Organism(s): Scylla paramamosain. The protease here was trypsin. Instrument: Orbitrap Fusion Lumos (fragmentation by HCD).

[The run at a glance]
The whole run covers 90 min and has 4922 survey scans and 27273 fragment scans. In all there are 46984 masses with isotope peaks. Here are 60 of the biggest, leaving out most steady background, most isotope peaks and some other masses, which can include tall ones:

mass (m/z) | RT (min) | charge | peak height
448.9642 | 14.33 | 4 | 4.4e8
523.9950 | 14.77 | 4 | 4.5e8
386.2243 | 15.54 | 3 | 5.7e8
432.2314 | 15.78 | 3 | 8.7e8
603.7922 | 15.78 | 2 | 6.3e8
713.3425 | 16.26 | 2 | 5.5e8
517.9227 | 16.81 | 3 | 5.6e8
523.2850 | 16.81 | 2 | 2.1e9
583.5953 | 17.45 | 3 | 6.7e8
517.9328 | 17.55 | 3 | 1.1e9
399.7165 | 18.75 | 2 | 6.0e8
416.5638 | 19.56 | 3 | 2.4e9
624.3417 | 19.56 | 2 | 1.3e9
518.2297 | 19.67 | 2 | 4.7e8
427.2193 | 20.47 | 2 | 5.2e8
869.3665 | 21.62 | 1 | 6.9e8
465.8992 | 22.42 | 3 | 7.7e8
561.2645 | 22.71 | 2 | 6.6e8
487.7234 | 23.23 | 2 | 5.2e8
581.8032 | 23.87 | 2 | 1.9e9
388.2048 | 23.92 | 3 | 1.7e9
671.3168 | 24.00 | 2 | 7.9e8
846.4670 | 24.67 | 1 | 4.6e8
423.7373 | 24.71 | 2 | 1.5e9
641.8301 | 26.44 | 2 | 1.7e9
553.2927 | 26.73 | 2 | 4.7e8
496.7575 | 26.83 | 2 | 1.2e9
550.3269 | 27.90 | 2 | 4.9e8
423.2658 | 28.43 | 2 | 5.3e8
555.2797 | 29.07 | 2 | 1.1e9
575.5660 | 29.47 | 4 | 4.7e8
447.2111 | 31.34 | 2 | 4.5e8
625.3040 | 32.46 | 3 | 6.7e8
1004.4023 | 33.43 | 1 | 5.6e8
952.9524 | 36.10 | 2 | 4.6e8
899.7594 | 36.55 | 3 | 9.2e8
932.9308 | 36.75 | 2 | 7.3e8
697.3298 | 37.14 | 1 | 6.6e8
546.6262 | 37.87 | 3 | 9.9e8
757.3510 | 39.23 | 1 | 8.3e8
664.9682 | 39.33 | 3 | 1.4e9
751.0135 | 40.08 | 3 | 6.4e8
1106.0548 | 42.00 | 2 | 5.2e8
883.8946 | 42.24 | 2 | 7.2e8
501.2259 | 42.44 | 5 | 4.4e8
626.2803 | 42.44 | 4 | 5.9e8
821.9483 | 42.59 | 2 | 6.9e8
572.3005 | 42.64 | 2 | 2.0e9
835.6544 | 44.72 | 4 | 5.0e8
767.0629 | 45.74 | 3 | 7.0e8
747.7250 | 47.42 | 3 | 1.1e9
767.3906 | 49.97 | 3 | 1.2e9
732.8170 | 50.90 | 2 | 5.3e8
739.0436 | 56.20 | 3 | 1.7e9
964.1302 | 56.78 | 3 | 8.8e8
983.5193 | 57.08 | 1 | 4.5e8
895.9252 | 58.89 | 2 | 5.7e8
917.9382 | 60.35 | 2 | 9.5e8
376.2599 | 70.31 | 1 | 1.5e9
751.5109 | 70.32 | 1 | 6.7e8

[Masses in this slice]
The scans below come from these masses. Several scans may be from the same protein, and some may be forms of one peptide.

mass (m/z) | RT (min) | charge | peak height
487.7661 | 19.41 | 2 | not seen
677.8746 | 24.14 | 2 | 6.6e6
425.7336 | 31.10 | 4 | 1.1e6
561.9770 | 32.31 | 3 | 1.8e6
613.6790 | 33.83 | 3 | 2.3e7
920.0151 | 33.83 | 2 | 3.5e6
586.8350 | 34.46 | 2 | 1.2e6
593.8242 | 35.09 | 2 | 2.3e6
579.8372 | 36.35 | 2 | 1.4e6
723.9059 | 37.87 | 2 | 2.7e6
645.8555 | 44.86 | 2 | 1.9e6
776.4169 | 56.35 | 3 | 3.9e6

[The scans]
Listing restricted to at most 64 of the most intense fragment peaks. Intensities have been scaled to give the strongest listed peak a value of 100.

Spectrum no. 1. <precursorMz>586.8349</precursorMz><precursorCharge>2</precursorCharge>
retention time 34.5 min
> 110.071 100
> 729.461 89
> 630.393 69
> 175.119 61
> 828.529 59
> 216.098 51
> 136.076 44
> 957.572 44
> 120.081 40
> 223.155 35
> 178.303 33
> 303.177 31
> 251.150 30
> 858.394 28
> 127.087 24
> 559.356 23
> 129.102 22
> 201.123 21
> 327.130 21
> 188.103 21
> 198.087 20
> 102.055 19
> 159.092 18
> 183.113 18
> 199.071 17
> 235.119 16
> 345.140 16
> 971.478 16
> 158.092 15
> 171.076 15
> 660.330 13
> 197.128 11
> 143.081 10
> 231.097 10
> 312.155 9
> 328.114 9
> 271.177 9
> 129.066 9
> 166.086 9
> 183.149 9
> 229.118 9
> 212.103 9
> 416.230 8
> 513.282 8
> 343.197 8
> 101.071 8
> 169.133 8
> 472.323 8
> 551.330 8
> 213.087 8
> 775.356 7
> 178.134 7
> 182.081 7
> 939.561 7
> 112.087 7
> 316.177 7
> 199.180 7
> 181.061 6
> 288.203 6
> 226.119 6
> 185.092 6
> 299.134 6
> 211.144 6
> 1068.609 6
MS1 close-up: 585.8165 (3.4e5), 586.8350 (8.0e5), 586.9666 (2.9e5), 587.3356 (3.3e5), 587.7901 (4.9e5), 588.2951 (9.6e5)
Top candidate: NTEVVASALLR - 99%
From: Nicalin (O3P69_006933, A0AAW0U3R2)
Matched peaks:
| m/z | ion |
|---|---|
| 102.055 | immonium E |
| 112.087 | immonium R-NH3 |
| 158.092 | y1-NH3 |
| 175.119 | y1 |
| 188.103 | a2 |
| 198.087 | b2-H2O |
| 199.071 | b2-NH3 |
| 201.123 | int EV-CO |
| 213.087 | int TE-H2O |
| 216.098 | b2 |
| 229.118 | int EV |
| 231.097 | int TE |
| 271.177 | y2-NH3 |
| 288.203 | y2 |
| 327.130 | b3-H2O |
| 328.114 | b3-NH3 |
| 343.197 | int ASAL |
| 345.140 | b3 |
| 472.323 | y4 |
| 559.356 | y5 |
| 630.393 | y6 |
| 729.461 | y7 |
| 828.529 | y8 |
| 939.561 | y9-H2O |
| 957.572 | y9 |

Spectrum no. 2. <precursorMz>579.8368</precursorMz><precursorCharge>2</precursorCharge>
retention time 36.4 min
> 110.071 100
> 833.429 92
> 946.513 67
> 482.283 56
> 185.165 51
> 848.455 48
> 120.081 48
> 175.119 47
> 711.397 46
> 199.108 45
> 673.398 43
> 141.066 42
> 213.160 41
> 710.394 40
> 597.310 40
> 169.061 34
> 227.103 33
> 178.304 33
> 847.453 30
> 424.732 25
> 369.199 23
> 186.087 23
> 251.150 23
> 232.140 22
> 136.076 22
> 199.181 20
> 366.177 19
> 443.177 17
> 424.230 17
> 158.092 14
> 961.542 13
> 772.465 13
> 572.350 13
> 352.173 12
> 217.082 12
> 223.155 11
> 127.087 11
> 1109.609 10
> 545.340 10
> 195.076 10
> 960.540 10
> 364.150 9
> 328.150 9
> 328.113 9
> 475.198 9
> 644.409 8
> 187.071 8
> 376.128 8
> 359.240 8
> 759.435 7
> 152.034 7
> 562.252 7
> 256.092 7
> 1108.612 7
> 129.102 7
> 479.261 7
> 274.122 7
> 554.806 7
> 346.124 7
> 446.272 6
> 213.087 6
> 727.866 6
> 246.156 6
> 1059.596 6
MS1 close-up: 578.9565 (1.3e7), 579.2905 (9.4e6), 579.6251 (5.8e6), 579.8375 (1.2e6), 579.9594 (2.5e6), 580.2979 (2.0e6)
Top candidate: VLIC(+57.02)TNVLAR - 99%
From: RNA helicase (O3P69_000807, A0AAW0USK2)
Matched peaks:
| m/z | ion |
|---|---|
| 158.092 | y1-NH3 |
| 175.119 | y1 |
| 185.165 | a2 |
| 213.160 | b2 |
| 246.156 | y2 |
| 359.240 | y3 |
| 376.128 | int C(+57.02)TN |
| 475.198 | int C(+57.02)TNV |
| 572.350 | y5 |
| 673.398 | y6 |
| 833.429 | y7 |
| 946.513 | y8 |
| 1059.596 | y9 |
Probably co-isolated: ANPETDFLHLDIHGR, 3+, precursor 578.96. Ions: b2 186.087, y2 232.140, y3 369.199, y4 482.283, y5 597.310, y6 710.394, y7 847.453, y8 960.540

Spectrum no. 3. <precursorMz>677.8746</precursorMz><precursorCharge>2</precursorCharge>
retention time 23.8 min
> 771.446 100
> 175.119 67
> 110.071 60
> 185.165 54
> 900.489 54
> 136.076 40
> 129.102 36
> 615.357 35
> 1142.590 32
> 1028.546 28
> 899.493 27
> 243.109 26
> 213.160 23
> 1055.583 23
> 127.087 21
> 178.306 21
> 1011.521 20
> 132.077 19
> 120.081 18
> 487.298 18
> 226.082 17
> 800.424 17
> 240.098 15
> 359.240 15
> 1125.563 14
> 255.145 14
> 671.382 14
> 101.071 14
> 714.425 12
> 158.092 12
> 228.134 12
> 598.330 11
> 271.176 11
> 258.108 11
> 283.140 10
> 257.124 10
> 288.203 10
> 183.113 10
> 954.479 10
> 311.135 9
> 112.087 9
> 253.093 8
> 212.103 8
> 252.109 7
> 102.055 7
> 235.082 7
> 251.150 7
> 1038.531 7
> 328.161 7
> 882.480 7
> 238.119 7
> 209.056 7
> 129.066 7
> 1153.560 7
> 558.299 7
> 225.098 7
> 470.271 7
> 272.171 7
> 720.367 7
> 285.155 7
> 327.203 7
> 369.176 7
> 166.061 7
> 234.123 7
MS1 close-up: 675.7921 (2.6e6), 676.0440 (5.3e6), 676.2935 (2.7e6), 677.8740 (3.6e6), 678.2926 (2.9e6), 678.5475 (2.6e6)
Top candidate: VLNQEGVQQALR - 99%
From: RING-type domain-containing protein (O3P69_015364, A0AAW0T469)
Matched peaks:
| m/z | ion |
|---|---|
| 101.071 | immonium Q |
| 102.055 | immonium E |
| 112.087 | immonium R-NH3 |
| 158.092 | y1-NH3 |
| 175.119 | y1 |
| 185.165 | a2 |
| 213.160 | b2 |
| 228.134 | int LN |
| 240.098 | int QE-H2O |
| 243.109 | int NQ |
| 257.124 | int QQ |
| 258.108 | int QE |
| 271.176 | y2-NH3 |
| 285.155 | int GVQ |
| 288.203 | y2 |
| 327.203 | b3 |
| 328.161 | int QQA |
| 359.240 | y3 |
| 470.271 | y4-NH3 |
| 487.298 | y4 |
| 598.330 | y5-NH3 |
| 615.357 | y5 |
| 714.425 | y6 |
| 771.446 | y7 |
| 882.480 | y8-H2O |
| 900.489 | y8 |
| 1011.521 | y9-NH3 |
| 1028.546 | y9 |
| 1125.563 | y10-NH3 |
| 1142.590 | y10 |

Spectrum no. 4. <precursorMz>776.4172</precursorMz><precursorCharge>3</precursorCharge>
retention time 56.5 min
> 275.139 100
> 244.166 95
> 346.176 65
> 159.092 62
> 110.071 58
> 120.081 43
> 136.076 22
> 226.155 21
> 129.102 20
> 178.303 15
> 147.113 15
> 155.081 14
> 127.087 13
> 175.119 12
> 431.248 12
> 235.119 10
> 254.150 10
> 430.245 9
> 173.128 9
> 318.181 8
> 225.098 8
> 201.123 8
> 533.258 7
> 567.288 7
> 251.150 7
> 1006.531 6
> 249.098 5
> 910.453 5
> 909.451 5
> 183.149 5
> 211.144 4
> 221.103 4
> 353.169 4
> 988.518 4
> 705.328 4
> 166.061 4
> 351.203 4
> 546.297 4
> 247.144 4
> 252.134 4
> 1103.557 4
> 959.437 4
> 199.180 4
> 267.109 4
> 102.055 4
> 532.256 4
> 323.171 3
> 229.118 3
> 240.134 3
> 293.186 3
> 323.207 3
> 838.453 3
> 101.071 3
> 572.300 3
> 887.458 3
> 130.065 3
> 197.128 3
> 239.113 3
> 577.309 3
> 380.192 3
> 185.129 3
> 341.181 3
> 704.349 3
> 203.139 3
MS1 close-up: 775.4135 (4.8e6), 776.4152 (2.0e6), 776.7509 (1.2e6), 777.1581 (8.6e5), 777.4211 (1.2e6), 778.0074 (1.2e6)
Top candidate: unidentified

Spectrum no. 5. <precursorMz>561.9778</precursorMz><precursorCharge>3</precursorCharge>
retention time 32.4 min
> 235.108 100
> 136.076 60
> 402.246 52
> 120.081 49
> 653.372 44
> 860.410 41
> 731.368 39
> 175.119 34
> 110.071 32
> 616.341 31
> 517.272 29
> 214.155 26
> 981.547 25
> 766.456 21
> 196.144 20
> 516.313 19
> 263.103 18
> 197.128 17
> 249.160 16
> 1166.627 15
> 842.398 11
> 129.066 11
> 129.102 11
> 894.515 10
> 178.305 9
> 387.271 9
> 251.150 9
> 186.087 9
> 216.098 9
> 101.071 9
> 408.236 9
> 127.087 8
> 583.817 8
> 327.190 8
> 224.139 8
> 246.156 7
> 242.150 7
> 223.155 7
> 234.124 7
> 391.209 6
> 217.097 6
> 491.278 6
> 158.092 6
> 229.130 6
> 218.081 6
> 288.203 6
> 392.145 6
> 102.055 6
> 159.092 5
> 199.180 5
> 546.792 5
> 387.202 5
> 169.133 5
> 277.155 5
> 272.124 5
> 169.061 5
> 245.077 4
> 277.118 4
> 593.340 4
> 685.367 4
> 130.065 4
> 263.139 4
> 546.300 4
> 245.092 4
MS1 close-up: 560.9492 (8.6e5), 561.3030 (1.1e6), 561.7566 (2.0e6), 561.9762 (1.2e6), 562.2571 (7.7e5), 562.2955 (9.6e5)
Top candidate: QIYLGQSQIHEVIR - 99%
From: L-type lectin-like domain-containing protein (O3P69_013606, A0AAW0SPJ6)
Matched peaks:
| m/z | ion |
|---|---|
| 101.071 | a1 |
| 102.055 | immonium E |
| 110.071 | immonium H |
| 136.076 | immonium Y |
| 158.092 | y1-NH3 |
| 175.119 | y1 |
| 214.155 | a2 |
| 224.139 | b2-H2O |
| 242.150 | b2 |
| 288.203 | y2 |
| 327.190 | y5(2+) |
| 387.202 | b3-H2O |
| 387.271 | y3 |
| 491.278 | y8(2+) |
| 516.313 | y4 |
| 546.300 | y9-H2O(2+) |
| 546.792 | y9-NH3(2+) |
| 583.817 | y10(2+) |
| 653.372 | y5 |
| 685.367 | b6-H2O |
| 766.456 | y6 |
| 894.515 | y7 |
| 981.547 | y8 |
| 1166.627 | y10 |

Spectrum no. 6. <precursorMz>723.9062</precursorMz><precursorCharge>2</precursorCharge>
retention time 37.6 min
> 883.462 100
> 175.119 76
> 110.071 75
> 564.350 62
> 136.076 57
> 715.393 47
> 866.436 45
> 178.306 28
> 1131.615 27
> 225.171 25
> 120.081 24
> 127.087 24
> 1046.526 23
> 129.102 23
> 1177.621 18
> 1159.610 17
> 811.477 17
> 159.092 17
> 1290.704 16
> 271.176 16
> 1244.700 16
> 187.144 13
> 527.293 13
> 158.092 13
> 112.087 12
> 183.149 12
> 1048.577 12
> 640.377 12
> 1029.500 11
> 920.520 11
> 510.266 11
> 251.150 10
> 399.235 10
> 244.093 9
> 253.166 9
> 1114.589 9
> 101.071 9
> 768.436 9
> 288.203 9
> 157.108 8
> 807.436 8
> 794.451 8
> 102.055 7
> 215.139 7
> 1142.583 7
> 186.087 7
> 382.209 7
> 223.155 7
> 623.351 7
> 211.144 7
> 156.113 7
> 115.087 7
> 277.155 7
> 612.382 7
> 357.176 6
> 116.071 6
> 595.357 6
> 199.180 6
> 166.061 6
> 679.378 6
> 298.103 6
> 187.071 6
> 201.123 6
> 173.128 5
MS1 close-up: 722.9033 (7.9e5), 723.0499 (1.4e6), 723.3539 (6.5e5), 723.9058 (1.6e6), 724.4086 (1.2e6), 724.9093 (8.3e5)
Top candidate: RLEQLQDYLIR - 99%
From: C-type lectin domain-containing protein (O3P69_015932, A0AAW0T8Y2)
Matched peaks:
| m/z | ion |
|---|---|
| 101.071 | immonium Q |
| 102.055 | immonium E |
| 112.087 | immonium R-NH3 |
| 136.076 | immonium Y |
| 157.108 | y1-H2O |
| 158.092 | y1-NH3 |
| 175.119 | y1 |
| 244.093 | int QD |
| 253.166 | b2-NH3 |
| 271.176 | y2-NH3 |
| 277.155 | int YL |
| 288.203 | y2 |
| 357.176 | int LQD |
| 382.209 | b3-NH3 |
| 399.235 | b3 |
| 510.266 | b4-NH3 |
| 527.293 | b4 |
| 564.350 | y4 |
| 612.382 | a5 |
| 623.351 | b5-NH3 |
| 640.377 | b5 |
| 679.378 | y5 |
| 715.393 | parent-NH3(2+) |
| 768.436 | b6 |
| 807.436 | y6 |
| 866.436 | b7-NH3 |
| 883.462 | b7 |
| 920.520 | y7 |
| 1029.500 | b8-NH3 |
| 1046.526 | b8 |
| 1048.577 | y8 |
| 1131.615 | a9 |
| 1142.583 | b9-NH3 |
| 1159.610 | b9 |
| 1177.621 | y9 |
| 1290.704 | y10 |

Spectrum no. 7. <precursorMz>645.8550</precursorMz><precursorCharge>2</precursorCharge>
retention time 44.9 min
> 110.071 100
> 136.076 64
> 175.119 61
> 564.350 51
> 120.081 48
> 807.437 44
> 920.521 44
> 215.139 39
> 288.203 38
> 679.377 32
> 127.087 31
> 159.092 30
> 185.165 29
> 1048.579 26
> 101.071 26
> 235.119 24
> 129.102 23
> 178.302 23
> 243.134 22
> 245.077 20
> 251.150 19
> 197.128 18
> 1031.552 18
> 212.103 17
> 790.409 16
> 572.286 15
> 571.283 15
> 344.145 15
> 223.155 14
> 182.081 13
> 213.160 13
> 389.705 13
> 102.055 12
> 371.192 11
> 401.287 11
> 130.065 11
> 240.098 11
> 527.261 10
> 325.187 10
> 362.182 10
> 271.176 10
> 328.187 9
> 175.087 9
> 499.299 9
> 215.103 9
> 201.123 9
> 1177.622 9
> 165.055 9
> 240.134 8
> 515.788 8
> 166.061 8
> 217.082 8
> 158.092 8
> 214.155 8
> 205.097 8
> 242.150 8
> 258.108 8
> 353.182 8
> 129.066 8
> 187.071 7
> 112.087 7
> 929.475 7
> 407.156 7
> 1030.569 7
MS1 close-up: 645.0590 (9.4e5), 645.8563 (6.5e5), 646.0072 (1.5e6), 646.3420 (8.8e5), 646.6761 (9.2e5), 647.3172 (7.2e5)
Relative to scan 6, the neutral mass is about 156.10 Da lighter. Shared peaks include scan 6's y1, y2, y4, y5, y6, y7, y8 and y9. Moved by the same mass: scan 6's b3 to 243.134 (b2 here), b4 to 371.192 (b3 here).
Top candidate: LEQLQDYLIR - 99%
From: C-type lectin domain-containing protein (O3P69_015932, A0AAW0T8Y2)
Matched peaks:
| m/z | ion |
|---|---|
| 101.071 | immonium Q |
| 102.055 | immonium E |
| 112.087 | immonium R-NH3 |
| 136.076 | immonium Y |
| 158.092 | y1-NH3 |
| 175.119 | y1 |
| 214.155 | int QL-CO |
| 215.139 | a2 |
| 240.098 | int EQ-H2O |
| 242.150 | int QL |
| 243.134 | b2 |
| 258.108 | int EQ |
| 271.176 | y2-NH3 |
| 288.203 | y2 |
| 353.182 | b3-H2O |
| 371.192 | b3 |
| 401.287 | y3 |
| 407.156 | int QDY |
| 515.788 | y8-H2O(2+) |
| 564.350 | y4 |
| 679.377 | y5 |
| 790.409 | y6-NH3 |
| 807.437 | y6 |
| 920.521 | y7 |
| 1030.569 | y8-H2O |
| 1031.552 | y8-NH3 |
| 1048.579 | y8 |
| 1177.622 | y9 |

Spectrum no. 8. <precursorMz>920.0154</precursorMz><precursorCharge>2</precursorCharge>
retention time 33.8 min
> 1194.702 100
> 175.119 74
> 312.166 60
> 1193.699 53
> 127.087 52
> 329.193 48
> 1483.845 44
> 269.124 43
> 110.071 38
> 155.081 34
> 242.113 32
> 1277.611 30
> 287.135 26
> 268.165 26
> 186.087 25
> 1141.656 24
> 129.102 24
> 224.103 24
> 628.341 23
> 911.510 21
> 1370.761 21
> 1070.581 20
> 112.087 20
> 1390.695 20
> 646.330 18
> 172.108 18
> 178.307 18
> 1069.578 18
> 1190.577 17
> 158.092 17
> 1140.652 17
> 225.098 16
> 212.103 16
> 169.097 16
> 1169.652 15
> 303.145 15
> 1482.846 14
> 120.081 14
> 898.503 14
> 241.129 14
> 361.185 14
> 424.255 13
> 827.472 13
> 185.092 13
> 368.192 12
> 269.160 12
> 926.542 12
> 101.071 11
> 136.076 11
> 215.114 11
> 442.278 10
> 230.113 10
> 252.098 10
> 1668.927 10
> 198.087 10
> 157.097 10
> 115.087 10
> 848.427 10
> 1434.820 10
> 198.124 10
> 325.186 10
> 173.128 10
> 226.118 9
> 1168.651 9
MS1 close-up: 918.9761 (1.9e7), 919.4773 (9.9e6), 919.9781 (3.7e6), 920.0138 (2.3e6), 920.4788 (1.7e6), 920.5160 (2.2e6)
Top candidate: GPSFTRPAVVGVQTLPGR - 99%
From: Uncharacterized protein (O3P69_007563, A0AAW0UYQ3)
Matched peaks:
| m/z | ion |
|---|---|
| 101.071 | immonium Q |
| 112.087 | immonium R-NH3 |
| 120.081 | immonium F |
| 127.087 | a2 |
| 155.081 | b2 |
| 158.092 | y1-NH3 |
| 175.119 | y1 |
| 215.114 | y2-NH3 |
| 224.103 | b3-H2O |
| 242.113 | b3 |
| 268.165 | int PAV |
| 312.166 | y3-NH3 |
| 329.193 | y3 |
| 424.255 | int PAVVG |
| 442.278 | y4 |
| 646.330 | b6 |
| 827.472 | y8 |
| 911.510 | parent-NH3(2+) |
| 926.542 | y9 |
| 1069.578 | b11 |
| 1070.581 | b11+i |
| 1140.652 | a12 |
| 1168.651 | b12 |
| 1193.699 | y12 |

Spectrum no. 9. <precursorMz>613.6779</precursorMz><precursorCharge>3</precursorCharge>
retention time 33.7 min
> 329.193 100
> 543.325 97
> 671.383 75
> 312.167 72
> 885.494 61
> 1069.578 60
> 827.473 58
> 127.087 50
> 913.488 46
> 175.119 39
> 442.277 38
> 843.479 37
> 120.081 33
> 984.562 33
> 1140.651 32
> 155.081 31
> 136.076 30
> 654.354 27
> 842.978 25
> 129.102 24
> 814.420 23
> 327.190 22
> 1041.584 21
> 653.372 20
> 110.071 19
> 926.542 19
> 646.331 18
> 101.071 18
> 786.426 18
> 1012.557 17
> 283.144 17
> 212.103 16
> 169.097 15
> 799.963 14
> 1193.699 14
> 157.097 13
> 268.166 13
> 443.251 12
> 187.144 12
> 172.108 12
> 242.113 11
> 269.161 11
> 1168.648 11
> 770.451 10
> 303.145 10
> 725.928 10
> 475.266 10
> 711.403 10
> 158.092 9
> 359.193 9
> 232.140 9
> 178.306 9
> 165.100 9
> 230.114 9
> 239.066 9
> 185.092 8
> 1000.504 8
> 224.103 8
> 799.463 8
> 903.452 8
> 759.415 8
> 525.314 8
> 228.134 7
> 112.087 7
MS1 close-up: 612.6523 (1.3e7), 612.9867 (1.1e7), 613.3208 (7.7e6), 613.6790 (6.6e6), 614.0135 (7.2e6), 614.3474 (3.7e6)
The same neutral mass as scan 8, in a different charge state and at about the same time. Recurring here: that scan's b11, b12, y1, y3, y4, y8, y9 and y12.
Top candidate: GPSFTRPAVVGVQTLPGR - 99%
From: Uncharacterized protein (O3P69_007563, A0AAW0UYQ3)
Matched peaks:
| m/z | ion |
|---|---|
| 101.071 | immonium Q |
| 112.087 | immonium R-NH3 |
| 120.081 | immonium F |
| 127.087 | a2 |
| 129.102 | int VG-CO |
| 155.081 | b2 |
| 157.097 | int VG |
| 158.092 | y1-NH3 |
| 165.100 | y3(2+) |
| 169.097 | int PA |
| 175.119 | y1 |
| 185.092 | int PS |
| 212.103 | int QT-H2O |
| 224.103 | b3-H2O |
| 228.134 | int VQ |
| 230.114 | int QT |
| 232.140 | y2 |
| 242.113 | b3 |
| 268.166 | int PAV |
| 312.167 | y3-NH3 |
| 327.190 | y6-H2O(2+) |
| 329.193 | y3 |
| 442.277 | y4 |
| 525.314 | y5-H2O |
| 543.325 | y5 |
| 646.331 | b6 |
| 653.372 | y6-H2O |
| 654.354 | y6-NH3 |
| 671.383 | y6 |
| 725.928 | y14(2+) |
| 770.451 | y7 |
| 786.426 | a8 |
| 799.463 | y15(2+) |
| 799.963 | y15(2+)+i |
| 814.420 | b8 |
| 827.473 | y8 |
| 842.978 | y16(2+) |
| 843.479 | y16(2+)+i |
| 885.494 | a9 |
| 913.488 | b9 |
| 926.542 | y9 |
| 984.562 | a10 |
| 1012.557 | b10 |
| 1041.584 | a11 |
| 1069.578 | b11 |
| 1140.651 | a12 |
| 1168.648 | b12 |
| 1193.699 | y12 |

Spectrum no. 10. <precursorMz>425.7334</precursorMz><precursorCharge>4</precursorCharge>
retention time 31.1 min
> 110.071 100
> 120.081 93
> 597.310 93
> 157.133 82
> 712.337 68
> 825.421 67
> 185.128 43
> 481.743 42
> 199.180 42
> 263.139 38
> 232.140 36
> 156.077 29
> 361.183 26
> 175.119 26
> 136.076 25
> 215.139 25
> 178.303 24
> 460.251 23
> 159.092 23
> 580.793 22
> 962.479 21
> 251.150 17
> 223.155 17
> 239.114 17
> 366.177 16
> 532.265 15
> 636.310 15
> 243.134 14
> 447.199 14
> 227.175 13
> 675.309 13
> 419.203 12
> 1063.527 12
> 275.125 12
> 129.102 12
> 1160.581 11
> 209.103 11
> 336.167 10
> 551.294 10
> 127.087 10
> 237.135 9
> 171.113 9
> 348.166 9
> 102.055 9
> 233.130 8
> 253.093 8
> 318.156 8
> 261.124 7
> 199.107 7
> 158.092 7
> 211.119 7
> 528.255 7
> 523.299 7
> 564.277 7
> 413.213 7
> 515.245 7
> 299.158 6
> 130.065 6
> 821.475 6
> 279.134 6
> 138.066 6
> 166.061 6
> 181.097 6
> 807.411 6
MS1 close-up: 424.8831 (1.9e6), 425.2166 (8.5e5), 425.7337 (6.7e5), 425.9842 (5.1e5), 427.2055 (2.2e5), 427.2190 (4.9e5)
Top candidate: LALLEPTHLDHVEGR - 99%
From: Dynactin subunit 2 (O3P69_017318, A0AAW0TVJ0)
Matched peaks:
| m/z | ion |
|---|---|
| 102.055 | immonium E |
| 110.071 | immonium H |
| 157.133 | a2 |
| 158.092 | y1-NH3 |
| 171.113 | int PT-CO |
| 175.119 | y1 |
| 181.097 | y3(2+) |
| 185.128 | b2 |
| 199.107 | int PT |
| 199.180 | int LL-CO |
| 211.119 | int TH-CO |
| 215.139 | int LE-CO |
| 223.155 | int HL-CO |
| 227.175 | int LL |
| 232.140 | y2 |
| 237.135 | int HV |
| 239.114 | int TH |
| 243.134 | int LE |
| 251.150 | int HL |
| 253.093 | int DH |
| 299.158 | y5(2+) |
| 318.156 | int PTH-H2O |
| 336.167 | int PTH |
| 361.183 | y3 |
| 366.177 | int HLD |
| 413.213 | y7(2+) |
| 460.251 | y4 |
| 481.743 | y8(2+) |
| 532.265 | y9(2+) |
| 564.277 | int PTHLD |
| 580.793 | y10(2+) |
| 597.310 | y5 |
| 636.310 | y11-H2O(2+) |
| 712.337 | y6 |
| 807.411 | y7-H2O |
| 825.421 | y7 |
| 962.479 | y8 |
| 1063.527 | y9 |
| 1160.581 | y10 |

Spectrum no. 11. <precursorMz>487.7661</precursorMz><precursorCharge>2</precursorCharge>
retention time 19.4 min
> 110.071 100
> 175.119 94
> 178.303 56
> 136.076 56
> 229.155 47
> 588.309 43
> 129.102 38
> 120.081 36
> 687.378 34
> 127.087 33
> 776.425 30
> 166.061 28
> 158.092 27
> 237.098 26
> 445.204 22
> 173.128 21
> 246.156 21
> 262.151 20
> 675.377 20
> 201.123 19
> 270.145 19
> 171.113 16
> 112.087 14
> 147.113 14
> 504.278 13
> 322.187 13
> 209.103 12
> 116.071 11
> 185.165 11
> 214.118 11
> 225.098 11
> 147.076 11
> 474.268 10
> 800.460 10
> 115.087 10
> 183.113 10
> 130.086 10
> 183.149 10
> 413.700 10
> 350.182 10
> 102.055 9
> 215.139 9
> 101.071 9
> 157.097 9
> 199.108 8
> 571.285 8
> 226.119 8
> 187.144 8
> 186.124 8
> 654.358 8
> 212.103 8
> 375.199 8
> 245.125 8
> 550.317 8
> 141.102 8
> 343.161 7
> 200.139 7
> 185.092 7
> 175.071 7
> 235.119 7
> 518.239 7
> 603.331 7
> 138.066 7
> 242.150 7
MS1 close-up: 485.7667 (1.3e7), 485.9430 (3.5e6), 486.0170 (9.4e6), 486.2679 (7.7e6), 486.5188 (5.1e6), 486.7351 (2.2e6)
Top candidate: SSLVNVEAR - 99%
From: Nicalin (O3P69_006933, A0AAW0U3R2)
Matched peaks:
| m/z | ion |
|---|---|
| 102.055 | immonium E |
| 112.087 | immonium R-NH3 |
| 147.076 | a2 |
| 158.092 | y1-NH3 |
| 175.071 | b2 |
| 175.119 | y1 |
| 246.156 | y2 |
| 270.145 | b3-H2O |
| 343.161 | int NVE |
| 375.199 | y3 |
| 474.268 | y4 |
| 571.285 | y5-NH3 |
| 588.309 | y5 |
| 687.378 | y6 |
| 800.460 | y7 |

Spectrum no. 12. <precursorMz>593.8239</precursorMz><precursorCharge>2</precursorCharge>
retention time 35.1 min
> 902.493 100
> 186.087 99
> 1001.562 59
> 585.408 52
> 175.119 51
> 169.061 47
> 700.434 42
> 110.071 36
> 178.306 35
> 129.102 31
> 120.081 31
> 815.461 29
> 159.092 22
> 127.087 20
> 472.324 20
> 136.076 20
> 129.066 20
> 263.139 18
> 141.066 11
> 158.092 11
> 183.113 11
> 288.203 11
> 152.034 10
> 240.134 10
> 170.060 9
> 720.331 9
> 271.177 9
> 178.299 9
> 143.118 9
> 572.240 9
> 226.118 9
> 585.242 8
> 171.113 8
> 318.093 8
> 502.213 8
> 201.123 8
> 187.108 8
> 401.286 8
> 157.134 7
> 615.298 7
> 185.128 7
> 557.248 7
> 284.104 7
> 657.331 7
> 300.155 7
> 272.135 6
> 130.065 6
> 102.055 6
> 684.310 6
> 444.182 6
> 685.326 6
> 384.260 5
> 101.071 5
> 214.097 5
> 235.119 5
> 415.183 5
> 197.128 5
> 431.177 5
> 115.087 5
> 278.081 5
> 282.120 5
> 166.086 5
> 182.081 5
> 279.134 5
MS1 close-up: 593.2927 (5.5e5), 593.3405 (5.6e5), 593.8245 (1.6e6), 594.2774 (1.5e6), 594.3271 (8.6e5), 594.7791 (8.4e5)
Top candidate: GQVSDDIALIR - 99%
From: Peptidase S1 domain-containing protein (O3P69_010464, A0AAW0TSU5)
Matched peaks:
| m/z | ion |
|---|---|
| 101.071 | immonium Q |
| 157.134 | int IA-CO |
| 158.092 | a2 |
| 169.061 | b2-NH3 |
| 175.119 | y1 |
| 185.128 | int IA |
| 186.087 | b2 |
| 187.108 | int VS |
| 271.177 | y2-NH3 |
| 288.203 | y2 |
| 300.155 | int DIA |
| 318.093 | int SDD |
| 384.260 | y3-NH3 |
| 401.286 | y3 |
| 415.183 | int DDIA |
| 431.177 | int SDDI |
| 472.324 | y4 |
| 585.408 | y5 |
| 700.434 | y6 |
| 815.461 | y7 |
| 902.493 | y8 |
| 1001.562 | y9 |

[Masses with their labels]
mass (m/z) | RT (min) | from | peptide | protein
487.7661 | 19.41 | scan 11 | SSLVNVEAR | Nicalin (A0AAW0U3R2)
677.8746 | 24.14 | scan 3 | VLNQEGVQQALR | RING-type domain-containing protein (A0AAW0T469)
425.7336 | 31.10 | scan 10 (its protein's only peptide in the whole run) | LALLEPTHLDHVEGR | Dynactin subunit 2 (A0AAW0TVJ0) (rests on one peptide)
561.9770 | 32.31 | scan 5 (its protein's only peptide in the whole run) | QIYLGQSQIHEVIR | L-type lectin-like domain-containing protein (A0AAW0SPJ6) (rests on one peptide)
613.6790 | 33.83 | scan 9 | GPSFTRPAVVGVQTLPGR | Uncharacterized protein (A0AAW0UYQ3)
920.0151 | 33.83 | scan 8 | GPSFTRPAVVGVQTLPGR | Uncharacterized protein (A0AAW0UYQ3)
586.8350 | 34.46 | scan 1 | NTEVVASALLR | Nicalin (A0AAW0U3R2)
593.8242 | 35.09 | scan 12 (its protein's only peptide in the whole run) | GQVSDDIALIR | Peptidase S1 domain-containing protein (A0AAW0TSU5) (rests on one peptide)
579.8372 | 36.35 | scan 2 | VLIC(+57.02)TNVLAR | RNA helicase (A0AAW0USK2)
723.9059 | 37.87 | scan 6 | RLEQLQDYLIR | C-type lectin domain-containing protein (A0AAW0T8Y2)
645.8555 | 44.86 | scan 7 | LEQLQDYLIR | C-type lectin domain-containing protein (A0AAW0T8Y2)
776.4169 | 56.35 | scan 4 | unassigned | -

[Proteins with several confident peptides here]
- Scans 1 and 11: 2 peptides of Nicalin (O3P69_006933, A0AAW0U3R2). These scans cover residues 59-67 and 406-416 of its 552 residues.
- Scans 6 and 7: 2 peptides of C-type lectin domain-containing protein (O3P69_015932, A0AAW0T8Y2). These scans cover residues 279-289 of its 363 residues.